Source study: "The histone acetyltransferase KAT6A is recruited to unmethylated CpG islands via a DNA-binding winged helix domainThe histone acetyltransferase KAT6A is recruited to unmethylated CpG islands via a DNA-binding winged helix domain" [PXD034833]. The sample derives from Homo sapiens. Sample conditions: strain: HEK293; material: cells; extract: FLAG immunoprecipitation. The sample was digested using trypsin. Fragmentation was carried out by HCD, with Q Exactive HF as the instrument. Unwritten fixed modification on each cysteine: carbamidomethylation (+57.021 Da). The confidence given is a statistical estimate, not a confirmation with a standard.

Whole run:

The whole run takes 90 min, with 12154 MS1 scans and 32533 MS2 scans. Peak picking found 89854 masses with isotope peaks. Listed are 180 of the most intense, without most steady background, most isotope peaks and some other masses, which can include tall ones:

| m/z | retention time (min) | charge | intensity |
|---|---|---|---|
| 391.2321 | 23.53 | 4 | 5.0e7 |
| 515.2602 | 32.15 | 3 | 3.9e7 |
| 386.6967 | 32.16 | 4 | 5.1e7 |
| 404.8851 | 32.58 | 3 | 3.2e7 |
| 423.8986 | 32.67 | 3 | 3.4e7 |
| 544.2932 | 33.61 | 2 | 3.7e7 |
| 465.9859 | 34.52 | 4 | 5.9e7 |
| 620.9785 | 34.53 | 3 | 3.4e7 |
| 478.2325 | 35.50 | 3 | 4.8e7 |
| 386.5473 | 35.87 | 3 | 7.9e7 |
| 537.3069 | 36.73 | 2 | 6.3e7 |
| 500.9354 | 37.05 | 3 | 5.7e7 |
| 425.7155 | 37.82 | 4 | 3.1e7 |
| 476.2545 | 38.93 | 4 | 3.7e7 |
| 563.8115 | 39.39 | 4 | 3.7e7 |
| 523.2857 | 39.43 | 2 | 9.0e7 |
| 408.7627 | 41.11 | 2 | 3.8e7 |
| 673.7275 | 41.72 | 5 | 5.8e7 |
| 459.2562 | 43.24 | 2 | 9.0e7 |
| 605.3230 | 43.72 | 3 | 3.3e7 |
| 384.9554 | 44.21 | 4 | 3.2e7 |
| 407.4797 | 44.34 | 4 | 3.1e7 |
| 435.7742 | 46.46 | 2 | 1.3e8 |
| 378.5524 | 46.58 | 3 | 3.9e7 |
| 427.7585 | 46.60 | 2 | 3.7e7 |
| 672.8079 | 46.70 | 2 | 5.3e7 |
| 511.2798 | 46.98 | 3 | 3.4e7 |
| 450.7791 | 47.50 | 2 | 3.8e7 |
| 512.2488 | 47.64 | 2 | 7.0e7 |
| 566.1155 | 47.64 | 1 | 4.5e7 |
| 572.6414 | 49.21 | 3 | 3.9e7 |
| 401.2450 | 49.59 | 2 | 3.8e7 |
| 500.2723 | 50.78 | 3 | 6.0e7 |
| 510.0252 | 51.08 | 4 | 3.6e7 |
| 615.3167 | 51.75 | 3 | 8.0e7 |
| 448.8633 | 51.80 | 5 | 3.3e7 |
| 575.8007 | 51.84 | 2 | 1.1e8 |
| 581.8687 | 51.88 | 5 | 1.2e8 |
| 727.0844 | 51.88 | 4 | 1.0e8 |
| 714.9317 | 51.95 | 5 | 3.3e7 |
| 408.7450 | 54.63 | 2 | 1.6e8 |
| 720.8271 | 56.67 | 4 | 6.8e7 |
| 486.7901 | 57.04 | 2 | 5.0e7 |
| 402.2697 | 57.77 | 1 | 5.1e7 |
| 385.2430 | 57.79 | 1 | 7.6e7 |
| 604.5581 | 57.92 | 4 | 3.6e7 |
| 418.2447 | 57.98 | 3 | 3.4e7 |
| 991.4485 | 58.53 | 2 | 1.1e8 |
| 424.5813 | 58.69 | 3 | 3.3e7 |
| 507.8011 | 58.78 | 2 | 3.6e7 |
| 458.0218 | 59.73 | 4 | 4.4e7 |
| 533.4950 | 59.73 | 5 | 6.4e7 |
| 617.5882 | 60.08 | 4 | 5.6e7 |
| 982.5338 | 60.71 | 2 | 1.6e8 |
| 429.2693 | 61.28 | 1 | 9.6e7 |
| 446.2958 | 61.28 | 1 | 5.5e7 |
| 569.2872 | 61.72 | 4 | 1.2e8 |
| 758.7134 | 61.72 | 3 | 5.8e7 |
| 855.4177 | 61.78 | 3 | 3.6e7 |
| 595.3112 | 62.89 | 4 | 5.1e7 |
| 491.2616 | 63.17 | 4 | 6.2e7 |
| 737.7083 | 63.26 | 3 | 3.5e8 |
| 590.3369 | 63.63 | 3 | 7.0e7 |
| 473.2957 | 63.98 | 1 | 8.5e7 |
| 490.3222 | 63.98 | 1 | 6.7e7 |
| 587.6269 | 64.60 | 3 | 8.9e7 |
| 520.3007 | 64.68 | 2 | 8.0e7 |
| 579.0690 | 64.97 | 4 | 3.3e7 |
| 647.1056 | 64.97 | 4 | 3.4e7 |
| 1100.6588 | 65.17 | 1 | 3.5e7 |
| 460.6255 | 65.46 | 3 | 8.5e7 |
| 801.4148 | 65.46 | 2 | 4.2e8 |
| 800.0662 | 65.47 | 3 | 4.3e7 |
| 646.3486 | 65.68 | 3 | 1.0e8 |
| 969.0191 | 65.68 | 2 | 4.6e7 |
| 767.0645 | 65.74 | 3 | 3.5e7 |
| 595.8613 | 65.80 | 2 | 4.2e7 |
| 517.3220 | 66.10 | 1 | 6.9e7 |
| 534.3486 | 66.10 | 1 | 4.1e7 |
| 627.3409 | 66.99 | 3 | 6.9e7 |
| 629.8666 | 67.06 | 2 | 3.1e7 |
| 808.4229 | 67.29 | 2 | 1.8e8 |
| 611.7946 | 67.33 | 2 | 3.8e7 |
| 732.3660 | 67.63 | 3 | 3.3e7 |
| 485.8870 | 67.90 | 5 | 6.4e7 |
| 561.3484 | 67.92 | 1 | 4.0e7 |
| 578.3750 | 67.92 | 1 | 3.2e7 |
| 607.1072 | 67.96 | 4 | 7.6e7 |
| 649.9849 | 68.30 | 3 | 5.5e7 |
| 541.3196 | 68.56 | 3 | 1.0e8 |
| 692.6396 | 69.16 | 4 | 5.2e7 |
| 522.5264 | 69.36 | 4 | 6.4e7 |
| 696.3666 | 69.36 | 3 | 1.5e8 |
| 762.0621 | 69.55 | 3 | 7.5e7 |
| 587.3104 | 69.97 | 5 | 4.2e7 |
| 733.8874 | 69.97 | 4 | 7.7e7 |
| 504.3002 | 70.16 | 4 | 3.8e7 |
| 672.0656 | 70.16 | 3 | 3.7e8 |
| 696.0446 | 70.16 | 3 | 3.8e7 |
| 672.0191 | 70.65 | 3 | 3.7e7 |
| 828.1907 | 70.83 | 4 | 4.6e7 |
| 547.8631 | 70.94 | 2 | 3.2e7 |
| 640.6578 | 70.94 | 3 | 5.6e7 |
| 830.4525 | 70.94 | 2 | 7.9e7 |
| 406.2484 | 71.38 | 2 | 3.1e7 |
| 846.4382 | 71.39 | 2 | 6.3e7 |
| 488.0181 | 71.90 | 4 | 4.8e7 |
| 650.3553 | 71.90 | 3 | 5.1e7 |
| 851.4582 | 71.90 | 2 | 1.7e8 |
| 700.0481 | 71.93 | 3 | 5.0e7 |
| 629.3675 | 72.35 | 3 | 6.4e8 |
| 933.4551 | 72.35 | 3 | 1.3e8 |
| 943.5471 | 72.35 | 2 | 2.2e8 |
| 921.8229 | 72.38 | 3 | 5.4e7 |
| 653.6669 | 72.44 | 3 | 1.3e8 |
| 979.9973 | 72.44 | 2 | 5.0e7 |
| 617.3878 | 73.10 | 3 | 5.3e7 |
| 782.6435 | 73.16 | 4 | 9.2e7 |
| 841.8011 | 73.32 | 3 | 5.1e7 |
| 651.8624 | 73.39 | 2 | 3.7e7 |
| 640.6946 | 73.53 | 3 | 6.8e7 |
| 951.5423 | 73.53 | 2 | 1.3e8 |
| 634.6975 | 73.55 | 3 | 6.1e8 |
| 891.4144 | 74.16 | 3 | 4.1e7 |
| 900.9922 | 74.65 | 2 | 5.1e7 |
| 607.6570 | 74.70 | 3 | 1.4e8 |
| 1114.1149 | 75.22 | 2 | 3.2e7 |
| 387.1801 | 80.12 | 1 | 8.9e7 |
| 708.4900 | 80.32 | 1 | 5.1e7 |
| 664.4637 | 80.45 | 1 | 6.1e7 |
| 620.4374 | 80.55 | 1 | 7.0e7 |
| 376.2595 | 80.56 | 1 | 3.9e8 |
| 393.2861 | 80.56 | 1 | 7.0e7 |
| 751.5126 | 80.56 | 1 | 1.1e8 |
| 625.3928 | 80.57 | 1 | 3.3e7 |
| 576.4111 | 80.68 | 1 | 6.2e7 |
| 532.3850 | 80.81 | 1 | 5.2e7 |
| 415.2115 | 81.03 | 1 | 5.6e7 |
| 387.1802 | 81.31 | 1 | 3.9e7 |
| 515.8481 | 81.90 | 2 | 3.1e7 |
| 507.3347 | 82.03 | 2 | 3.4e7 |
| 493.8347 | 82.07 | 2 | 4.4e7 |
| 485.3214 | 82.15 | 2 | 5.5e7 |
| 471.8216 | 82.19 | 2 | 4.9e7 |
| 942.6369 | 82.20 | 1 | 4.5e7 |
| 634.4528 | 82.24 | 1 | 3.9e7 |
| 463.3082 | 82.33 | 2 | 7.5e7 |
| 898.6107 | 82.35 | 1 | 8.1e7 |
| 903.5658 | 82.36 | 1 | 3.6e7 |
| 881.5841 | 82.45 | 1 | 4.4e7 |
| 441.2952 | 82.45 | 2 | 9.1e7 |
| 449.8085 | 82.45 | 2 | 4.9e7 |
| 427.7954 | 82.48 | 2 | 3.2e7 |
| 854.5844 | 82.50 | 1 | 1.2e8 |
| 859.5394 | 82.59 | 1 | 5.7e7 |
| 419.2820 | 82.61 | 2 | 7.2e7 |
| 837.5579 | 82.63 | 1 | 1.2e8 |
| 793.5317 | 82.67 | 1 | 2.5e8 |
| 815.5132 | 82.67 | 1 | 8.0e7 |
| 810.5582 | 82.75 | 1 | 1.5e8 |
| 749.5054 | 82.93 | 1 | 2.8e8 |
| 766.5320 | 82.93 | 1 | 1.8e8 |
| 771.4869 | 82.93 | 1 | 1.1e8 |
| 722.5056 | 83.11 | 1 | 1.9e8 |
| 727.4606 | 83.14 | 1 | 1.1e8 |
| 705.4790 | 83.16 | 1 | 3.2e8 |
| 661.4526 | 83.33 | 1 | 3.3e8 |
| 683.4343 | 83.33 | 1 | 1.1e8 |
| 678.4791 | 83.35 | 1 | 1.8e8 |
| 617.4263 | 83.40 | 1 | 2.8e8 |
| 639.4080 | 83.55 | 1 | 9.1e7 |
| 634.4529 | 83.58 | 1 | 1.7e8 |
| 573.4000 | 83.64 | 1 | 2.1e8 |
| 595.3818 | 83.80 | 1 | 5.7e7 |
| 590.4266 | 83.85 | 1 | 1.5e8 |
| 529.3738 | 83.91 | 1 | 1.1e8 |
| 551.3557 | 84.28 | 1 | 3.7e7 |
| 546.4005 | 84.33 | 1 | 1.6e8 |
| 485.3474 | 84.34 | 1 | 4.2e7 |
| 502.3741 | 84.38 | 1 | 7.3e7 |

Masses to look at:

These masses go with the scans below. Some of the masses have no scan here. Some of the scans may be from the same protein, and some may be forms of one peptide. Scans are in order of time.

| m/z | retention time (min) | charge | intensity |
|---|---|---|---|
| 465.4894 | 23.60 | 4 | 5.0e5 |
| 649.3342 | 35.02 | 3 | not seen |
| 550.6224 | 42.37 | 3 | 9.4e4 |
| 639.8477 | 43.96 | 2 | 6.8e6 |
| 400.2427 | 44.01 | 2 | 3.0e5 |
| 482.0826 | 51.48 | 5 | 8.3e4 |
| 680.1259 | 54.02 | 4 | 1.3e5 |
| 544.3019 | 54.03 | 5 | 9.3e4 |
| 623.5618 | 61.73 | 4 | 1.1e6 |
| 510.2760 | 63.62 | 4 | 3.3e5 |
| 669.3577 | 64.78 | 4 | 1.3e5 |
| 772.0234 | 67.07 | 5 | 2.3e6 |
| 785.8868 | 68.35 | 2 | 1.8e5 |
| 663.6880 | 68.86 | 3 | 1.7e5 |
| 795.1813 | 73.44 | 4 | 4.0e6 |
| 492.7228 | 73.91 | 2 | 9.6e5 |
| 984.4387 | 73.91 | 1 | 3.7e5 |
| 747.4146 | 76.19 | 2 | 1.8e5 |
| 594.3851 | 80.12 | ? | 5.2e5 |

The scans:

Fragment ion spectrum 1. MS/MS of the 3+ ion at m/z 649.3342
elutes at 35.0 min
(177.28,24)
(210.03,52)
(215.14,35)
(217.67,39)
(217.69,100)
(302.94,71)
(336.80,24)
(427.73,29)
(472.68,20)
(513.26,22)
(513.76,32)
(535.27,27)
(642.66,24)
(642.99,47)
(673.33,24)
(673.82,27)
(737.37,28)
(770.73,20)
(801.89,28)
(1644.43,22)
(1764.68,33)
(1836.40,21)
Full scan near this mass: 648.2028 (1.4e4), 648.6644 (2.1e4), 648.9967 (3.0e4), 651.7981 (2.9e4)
Sequences that fit: none found

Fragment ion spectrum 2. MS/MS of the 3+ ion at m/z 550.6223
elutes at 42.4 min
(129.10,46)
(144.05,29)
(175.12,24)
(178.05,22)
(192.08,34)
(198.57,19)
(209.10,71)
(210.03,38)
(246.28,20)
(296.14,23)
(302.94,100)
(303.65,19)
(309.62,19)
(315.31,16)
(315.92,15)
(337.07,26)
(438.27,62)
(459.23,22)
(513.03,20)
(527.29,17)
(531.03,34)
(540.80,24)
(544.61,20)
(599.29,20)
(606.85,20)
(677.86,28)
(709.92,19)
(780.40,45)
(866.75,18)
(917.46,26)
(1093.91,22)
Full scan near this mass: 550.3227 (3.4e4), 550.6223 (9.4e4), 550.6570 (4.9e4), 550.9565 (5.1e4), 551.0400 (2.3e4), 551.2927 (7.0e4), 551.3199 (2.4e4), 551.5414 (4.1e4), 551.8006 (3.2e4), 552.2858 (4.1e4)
Sequences that fit:
* AHSPALGVHSFSGVQR, 90%
Matched peaks:
y1	175.12
y7	780.40
y8	917.46
y8++	459.23
y13++	677.86
b2	209.10
b3	296.14
internal-PALGV	438.27

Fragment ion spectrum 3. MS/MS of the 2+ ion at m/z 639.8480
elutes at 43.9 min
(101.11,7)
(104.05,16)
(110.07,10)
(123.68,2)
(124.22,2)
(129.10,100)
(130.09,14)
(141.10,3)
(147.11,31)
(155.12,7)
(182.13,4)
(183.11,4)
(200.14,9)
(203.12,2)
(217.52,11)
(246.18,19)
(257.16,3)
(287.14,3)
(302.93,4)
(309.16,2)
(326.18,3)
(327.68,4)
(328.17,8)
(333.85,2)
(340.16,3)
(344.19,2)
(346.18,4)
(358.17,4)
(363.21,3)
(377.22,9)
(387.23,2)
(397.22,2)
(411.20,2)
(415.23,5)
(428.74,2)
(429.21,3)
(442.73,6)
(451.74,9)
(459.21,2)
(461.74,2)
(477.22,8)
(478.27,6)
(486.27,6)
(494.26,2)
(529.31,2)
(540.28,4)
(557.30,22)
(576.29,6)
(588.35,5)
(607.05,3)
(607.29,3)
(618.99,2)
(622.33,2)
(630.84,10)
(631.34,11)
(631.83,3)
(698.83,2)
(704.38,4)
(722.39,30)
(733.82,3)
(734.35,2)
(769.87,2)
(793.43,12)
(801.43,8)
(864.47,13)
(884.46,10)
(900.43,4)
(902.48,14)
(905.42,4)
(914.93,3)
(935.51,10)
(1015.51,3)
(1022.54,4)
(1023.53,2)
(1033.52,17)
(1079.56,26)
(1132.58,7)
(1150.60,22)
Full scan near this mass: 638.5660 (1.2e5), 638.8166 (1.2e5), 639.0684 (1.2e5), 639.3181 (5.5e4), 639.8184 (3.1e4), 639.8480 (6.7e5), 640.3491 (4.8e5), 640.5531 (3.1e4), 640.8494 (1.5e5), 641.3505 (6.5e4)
Sequences that fit:
* KAM[+15.9949]AM[+15.9949]KKDPVK, 55%
* KAM[+15.9949]AM[+15.9949]KKPDVK, 30%
These differ by one swap of neighbours.
Matched peaks (best match):
y1	147.11
y2	246.18
y9	1079.56
y9++	540.28
y10	1150.60
b2	200.14
b9	1033.52
b10	1132.58
y1-H2O	129.10
y1-NH3	130.09
b2-H2O	182.13
b2-NH3	183.11
b9-H2O	1015.51
a1	101.11
precursor-H2O++	630.84
precursor-NH3++	631.34
M immonium	104.05

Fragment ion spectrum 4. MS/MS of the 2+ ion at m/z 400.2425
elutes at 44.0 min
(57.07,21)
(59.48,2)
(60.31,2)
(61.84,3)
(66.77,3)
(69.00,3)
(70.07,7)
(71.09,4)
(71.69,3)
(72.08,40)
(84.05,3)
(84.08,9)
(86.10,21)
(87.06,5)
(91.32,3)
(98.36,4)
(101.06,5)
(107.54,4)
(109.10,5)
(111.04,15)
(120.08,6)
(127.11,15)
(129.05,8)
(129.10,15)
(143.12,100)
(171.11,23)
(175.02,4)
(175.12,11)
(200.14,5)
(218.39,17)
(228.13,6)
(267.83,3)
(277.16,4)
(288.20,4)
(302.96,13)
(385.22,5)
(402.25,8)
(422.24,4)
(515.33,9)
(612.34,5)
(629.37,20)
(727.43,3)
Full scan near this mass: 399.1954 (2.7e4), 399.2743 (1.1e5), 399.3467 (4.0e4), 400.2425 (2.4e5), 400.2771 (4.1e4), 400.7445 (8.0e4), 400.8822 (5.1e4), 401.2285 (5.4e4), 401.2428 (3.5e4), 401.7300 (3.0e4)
Sequences that fit:
* AVNLNLR, 98%
Matched peaks:
y1	175.12
y2	288.20
y3	402.25
y4	515.33
y5	629.37
b2	171.11
y3-NH3	385.22
y5-NH3	612.34
a2	143.12
internal-NL-CO	200.14
internal-NL	228.13
V immonium	72.08
L/I immonium	86.10
N immonium	87.06

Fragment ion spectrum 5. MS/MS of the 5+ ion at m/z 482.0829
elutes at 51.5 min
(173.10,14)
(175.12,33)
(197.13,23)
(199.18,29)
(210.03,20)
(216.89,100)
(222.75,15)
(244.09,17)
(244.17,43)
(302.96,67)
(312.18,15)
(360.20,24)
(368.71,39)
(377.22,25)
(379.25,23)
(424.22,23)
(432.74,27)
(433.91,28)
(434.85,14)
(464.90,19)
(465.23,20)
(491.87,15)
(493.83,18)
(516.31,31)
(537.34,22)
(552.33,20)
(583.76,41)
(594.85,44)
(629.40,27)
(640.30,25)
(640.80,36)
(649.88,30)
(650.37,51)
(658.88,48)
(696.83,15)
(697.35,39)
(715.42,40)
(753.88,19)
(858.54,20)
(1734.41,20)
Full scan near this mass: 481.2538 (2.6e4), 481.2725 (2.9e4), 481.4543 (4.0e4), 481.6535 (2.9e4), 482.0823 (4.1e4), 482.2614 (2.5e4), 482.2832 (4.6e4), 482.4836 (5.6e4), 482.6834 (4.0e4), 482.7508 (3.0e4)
Sequences that fit:
* KLHGTAQQLLQDSKTKIEVIR, 99%
Matched peaks:
y1	175.12
y4	516.31
y5	629.40
y7	858.54
y8++	493.83
y9++	537.34
y10++	594.85
y11++	658.88
y12++	715.42
b3	379.25
b7++	368.71
b8++	432.74
y11-H2O++	649.88
y11-NH3++	650.37
b7-NH3++	360.20
b8-NH3++	424.22
internal-QD	244.09

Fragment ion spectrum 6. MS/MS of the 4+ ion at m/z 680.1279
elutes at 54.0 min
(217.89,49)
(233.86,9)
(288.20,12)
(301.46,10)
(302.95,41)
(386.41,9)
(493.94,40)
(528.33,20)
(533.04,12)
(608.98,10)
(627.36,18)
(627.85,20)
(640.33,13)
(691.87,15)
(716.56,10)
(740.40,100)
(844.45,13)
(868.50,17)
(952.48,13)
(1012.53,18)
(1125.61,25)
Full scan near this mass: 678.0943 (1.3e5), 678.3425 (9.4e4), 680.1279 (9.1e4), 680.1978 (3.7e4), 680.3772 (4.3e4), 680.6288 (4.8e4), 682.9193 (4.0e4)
Sequences that fit:
* SVSLVKDEPGLLPEGGSALPKDQRPK, 90%
Matched peaks:
y4	528.33
y7	868.50
y12++	627.36
y13++	691.87
y14++	740.40
y14+++	493.94
b10	1012.53
b11	1125.61

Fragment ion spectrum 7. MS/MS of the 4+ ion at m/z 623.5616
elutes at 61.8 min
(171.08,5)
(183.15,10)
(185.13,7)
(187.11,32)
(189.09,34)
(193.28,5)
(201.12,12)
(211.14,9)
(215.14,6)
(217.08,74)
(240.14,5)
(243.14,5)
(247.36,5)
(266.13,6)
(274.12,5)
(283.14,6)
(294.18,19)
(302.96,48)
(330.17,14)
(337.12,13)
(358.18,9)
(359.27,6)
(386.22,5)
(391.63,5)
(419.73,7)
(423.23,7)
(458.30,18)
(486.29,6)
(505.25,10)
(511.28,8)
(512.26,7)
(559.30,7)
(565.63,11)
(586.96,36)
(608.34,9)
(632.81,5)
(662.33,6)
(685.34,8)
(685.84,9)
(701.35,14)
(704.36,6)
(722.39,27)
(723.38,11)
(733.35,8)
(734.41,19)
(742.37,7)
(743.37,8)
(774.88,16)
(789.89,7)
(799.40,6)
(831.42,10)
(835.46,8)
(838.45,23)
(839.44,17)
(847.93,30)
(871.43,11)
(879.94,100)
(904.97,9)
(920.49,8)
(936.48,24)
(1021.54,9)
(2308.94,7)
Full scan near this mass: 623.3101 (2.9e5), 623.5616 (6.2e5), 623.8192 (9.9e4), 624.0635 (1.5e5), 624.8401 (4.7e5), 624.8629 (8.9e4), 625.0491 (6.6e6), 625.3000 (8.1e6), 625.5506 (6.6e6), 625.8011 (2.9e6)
Sequences that fit:
* STSTLEIQPSRASPTSDIESVER with an M+1 precursor, 45%
Matched peaks:
y16+++	586.96
b2	189.09
b17++	879.94
b18++	936.48
y6-NH3++	358.18
b2-H2O	171.08
b17-NH3++	871.43
internal-IES	330.17

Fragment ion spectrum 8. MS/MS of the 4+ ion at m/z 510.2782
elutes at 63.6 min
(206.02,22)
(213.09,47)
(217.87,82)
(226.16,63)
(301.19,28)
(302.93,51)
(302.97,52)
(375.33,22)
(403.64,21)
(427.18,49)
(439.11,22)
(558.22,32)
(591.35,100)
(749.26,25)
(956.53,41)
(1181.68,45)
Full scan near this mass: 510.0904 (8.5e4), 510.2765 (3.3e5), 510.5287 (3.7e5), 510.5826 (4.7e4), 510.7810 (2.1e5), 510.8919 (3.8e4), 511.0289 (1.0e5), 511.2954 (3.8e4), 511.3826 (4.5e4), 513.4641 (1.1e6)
Sequences that fit:
* MPDVDISVPKIEGDLKGPK, 60%
Matched peaks:
y3	301.19
y9	956.53
y11	1181.68
y11++	591.35
b5	558.22
y2-H2O	226.16
internal-PDVD	427.18

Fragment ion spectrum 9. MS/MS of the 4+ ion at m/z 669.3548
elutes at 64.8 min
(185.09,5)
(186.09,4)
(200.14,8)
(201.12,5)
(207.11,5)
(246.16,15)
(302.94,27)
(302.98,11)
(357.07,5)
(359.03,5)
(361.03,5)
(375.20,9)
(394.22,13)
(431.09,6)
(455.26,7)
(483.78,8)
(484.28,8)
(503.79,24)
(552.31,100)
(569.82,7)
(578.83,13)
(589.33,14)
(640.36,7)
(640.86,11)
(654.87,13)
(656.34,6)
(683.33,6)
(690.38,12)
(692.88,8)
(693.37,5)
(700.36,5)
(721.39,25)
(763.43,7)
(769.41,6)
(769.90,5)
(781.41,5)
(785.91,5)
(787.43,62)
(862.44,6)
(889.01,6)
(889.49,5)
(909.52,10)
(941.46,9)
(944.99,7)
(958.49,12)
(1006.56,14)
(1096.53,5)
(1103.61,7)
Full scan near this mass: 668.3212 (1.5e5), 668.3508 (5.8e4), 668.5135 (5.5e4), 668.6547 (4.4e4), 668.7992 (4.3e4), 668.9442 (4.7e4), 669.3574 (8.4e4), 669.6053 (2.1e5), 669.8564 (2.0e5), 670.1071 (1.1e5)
Sequences that fit:
* ETAKRPVGGFLLDGFQGNPTTLEAR, 90%
Matched peaks:
y2	246.16
y3	375.20
y5	589.33
y6	690.38
y7	787.43
y7++	394.22
y9	958.49
b11++	578.83
b13++	692.88
b14++	721.39
y7-H2O	769.41
y9-NH3	941.46
b11-H2O++	569.82
b15-H2O++	785.91

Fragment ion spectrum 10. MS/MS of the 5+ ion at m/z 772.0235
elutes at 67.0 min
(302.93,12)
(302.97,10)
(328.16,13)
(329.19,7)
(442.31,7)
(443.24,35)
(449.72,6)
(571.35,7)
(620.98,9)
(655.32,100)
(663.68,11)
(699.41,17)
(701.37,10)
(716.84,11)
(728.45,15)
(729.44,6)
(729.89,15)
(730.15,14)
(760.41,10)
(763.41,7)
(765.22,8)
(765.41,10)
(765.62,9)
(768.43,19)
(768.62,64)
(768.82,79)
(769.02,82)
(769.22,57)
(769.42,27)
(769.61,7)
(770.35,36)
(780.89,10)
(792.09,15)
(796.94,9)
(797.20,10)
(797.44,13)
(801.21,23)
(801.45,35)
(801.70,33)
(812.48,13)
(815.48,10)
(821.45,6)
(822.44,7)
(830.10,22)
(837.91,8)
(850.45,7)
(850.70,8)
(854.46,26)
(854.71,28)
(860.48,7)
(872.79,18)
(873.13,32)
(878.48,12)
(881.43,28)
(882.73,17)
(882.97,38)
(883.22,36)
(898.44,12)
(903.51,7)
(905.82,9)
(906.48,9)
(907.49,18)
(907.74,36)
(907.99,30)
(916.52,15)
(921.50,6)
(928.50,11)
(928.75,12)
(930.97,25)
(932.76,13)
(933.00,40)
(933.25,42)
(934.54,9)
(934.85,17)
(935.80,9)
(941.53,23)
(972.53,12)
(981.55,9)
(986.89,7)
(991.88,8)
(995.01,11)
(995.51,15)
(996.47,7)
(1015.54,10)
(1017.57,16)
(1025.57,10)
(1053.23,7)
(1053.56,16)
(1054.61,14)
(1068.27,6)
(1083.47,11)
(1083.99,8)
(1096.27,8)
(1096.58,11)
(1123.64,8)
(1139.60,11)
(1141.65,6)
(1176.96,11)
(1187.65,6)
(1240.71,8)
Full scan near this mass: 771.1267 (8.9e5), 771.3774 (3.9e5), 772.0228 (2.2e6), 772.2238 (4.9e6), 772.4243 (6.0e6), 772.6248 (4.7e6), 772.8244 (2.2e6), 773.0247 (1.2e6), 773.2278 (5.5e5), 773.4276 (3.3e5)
Sequences that fit: not identified

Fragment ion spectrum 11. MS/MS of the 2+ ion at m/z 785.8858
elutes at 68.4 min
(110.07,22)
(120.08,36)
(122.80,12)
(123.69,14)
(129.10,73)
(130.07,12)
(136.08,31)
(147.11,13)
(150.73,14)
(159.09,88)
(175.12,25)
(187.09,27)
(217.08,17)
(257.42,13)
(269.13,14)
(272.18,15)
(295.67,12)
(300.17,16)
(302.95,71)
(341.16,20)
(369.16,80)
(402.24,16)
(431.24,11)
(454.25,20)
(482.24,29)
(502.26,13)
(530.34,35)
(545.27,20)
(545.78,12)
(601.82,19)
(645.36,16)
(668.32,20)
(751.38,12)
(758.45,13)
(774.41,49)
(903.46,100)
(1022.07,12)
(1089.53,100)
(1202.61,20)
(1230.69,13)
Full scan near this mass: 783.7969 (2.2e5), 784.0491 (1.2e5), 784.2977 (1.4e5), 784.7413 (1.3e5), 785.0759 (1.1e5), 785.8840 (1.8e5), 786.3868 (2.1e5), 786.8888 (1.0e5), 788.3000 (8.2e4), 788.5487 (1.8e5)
Sequences that fit:
* [-17.0265]-QAWLWEEDKNLR, 99%
Matched peaks:
y1	175.12
y3	402.24
y4	530.34
y5	645.36
y6	774.41
y7	903.46
y8	1089.53
y8++	545.27
y9	1202.61
y9++	601.82
b3	369.16
b4	482.24
b5	668.32
a3	341.16
a4	454.25
internal-WL-CO	272.18
internal-WL	300.17
W immonium	159.09

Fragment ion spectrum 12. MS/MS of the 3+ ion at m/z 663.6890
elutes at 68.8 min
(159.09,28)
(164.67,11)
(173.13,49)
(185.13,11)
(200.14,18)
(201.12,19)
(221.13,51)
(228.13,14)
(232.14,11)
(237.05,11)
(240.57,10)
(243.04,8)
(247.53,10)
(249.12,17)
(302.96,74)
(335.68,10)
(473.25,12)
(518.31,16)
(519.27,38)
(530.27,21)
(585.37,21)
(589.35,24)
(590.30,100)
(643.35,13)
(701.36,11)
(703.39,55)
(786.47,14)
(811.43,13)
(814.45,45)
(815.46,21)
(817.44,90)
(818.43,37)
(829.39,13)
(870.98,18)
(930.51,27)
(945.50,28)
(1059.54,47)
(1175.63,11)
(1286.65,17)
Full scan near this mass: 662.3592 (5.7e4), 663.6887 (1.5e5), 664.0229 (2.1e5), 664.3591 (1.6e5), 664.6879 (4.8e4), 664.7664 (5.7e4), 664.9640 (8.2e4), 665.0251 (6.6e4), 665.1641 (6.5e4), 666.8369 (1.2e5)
Sequences that fit:
* TFLRAPQMNINIATWGR, 99%
Matched peaks:
y2	232.14
y4	519.27
y5	590.30
y6	703.39
y7	817.44
y8	930.51
y15++	870.98
b2	249.12
b4	518.31
b5	589.35
b7	814.45
b8	945.50
b8++	473.25
b9	1059.54
b9++	530.27
b11	1286.65
a2	221.13
internal-IA	185.13
internal-NI-CO	200.14
internal-NI	228.13
W immonium	159.09

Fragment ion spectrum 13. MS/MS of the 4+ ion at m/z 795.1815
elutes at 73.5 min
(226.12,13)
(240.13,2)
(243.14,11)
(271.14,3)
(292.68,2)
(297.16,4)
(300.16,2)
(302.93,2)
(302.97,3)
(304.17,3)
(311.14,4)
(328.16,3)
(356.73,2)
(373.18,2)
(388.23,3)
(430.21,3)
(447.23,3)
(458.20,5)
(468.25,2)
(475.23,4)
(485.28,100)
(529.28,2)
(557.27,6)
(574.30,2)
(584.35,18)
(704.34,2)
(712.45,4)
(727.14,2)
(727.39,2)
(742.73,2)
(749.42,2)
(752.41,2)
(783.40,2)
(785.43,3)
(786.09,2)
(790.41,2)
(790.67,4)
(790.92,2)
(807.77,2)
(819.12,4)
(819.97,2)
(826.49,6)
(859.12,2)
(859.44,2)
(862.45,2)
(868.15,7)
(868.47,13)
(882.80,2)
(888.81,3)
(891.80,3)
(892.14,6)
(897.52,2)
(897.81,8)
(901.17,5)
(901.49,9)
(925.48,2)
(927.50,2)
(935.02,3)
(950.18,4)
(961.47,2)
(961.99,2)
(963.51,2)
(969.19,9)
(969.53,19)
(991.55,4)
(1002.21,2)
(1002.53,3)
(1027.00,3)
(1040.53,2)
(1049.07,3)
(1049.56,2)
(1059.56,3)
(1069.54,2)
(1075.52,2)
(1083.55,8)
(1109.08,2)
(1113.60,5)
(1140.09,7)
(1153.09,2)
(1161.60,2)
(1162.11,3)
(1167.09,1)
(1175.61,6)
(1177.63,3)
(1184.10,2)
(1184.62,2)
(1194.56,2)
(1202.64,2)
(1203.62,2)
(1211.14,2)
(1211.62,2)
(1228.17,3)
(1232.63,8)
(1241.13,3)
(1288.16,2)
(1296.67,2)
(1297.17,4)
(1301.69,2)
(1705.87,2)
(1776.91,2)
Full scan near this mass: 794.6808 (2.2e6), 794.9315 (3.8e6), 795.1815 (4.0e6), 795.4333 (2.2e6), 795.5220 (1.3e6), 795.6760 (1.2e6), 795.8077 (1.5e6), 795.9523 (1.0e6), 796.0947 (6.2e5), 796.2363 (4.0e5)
Sequences that fit: no reliable match

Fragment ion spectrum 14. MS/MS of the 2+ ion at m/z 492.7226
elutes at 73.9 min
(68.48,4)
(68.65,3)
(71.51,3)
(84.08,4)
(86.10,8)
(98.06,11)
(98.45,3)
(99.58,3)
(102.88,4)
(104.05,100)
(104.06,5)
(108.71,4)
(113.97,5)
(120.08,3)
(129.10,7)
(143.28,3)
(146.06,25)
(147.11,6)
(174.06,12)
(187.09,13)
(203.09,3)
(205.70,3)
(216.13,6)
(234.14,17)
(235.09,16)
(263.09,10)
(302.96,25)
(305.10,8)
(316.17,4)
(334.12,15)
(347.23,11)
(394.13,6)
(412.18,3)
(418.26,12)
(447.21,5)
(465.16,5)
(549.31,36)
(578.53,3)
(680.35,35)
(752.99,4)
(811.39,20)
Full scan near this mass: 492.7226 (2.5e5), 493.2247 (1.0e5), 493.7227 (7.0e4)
Sequences that fit:
* [+42.0106]-MMMMALSK, 99%
Matched peaks:
y1	147.11
y2	234.14
y3	347.23
y4	418.26
y5	549.31
y6	680.35
y7	811.39
b1	174.06
b2	305.10
y1-H2O	129.10
y2-H2O	216.13
a1	146.06
internal-MA	203.09
internal-MM-CO	235.09
internal-MM	263.09
internal-MAL	316.17
internal-MMA	334.12
internal-MMM	394.13
internal-MMAL	447.21
internal-MMMA	465.16
K-NH3 immonium	84.08
L/I immonium	86.10
M immonium	104.05

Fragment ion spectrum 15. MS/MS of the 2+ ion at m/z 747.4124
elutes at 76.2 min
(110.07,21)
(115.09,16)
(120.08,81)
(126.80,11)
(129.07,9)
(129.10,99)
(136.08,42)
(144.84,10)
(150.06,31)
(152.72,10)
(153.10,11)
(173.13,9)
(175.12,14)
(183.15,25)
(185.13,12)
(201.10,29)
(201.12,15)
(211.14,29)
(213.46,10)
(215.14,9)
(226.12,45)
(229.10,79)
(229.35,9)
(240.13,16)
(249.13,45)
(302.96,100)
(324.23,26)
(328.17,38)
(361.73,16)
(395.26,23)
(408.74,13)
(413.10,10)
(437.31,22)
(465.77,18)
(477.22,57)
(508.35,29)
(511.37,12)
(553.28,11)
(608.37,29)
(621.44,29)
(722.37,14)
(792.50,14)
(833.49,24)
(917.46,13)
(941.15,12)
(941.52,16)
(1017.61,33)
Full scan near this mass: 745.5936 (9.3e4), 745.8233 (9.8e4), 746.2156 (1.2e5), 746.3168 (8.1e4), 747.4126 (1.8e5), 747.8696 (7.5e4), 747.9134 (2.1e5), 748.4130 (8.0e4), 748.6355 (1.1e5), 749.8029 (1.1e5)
Sequences that fit:
* LAPLLLGNPQPMVM, 99%
Matched peaks:
y1	150.06
y2	249.13
y4	477.22
b2	185.13
b4	395.26
b5	508.35
b6	621.44
b8	792.50
b10	1017.61
internal-PLL	324.23
internal-PMV	328.17
internal-PLLL	437.31
internal-PQPMV	553.28
internal-PLLLGN	608.37

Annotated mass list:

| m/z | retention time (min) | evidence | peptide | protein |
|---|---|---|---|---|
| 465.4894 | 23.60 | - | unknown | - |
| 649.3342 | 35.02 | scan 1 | unknown | - |
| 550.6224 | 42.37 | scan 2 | AHSPALGVHSFSGVQR | ANAPC1 |
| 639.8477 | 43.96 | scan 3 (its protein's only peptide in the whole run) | KAM[+15.9949]AM[+15.9949]KKDPVK (uncertain) | HNRNPAB, if the peptide is right (rests on one peptide) |
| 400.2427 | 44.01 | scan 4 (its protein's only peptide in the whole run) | AVNLNLR | PIMREG (rests on one peptide) |
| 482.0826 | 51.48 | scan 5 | KLHGTAQQLLQDSKTKIEVIR | PKN2 |
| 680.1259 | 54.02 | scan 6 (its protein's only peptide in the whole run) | SVSLVKDEPGLLPEGGSALPKDQRPK | NHSL2 (rests on one peptide) |
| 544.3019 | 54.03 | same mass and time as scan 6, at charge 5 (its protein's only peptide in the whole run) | SVSLVKDEPGLLPEGGSALPKDQRPK | NHSL2 (rests on one peptide) |
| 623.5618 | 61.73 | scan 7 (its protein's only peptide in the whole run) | STSTLEIQPSRASPTSDIESVER with an M+1 precursor (only a guess) | DCAF5, if the peptide is right (rests on one peptide) |
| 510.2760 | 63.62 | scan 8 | MPDVDISVPKIEGDLKGPK (uncertain) | AHNAK, if the peptide is right |
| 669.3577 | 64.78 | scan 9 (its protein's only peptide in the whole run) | ETAKRPVGGFLLDGFQGNPTTLEAR | QTRT2 (rests on one peptide) |
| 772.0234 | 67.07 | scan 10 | unknown | - |
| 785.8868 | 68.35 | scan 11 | [-17.0265]-QAWLWEEDKNLR | TERF1 |
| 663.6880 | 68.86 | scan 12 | TFLRAPQMNINIATWGR | PKN2 |
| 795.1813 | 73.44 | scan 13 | unknown | - |
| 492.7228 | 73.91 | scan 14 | [+42.0106]-MMMMALSK | SMARCB1 |
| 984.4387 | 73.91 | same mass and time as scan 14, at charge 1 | [+42.0106]-MMMMALSK | SMARCB1 |
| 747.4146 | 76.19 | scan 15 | LAPLLLGNPQPMVM | ANAPC1 |
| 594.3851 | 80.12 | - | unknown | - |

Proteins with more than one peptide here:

- Scans 2 and 15: 2 peptides of Anaphase-promoting complex subunit 1 (ANAPC1, Q9H1A4). These scans cover residues 353-368 and 1931-1944 of its 1944 residues.
- Scans 5 and 12: 2 peptides of Serine/threonine-protein kinase N2 (PKN2, Q16513). These scans cover residues 171-191 and 503-519 of its 984 residues.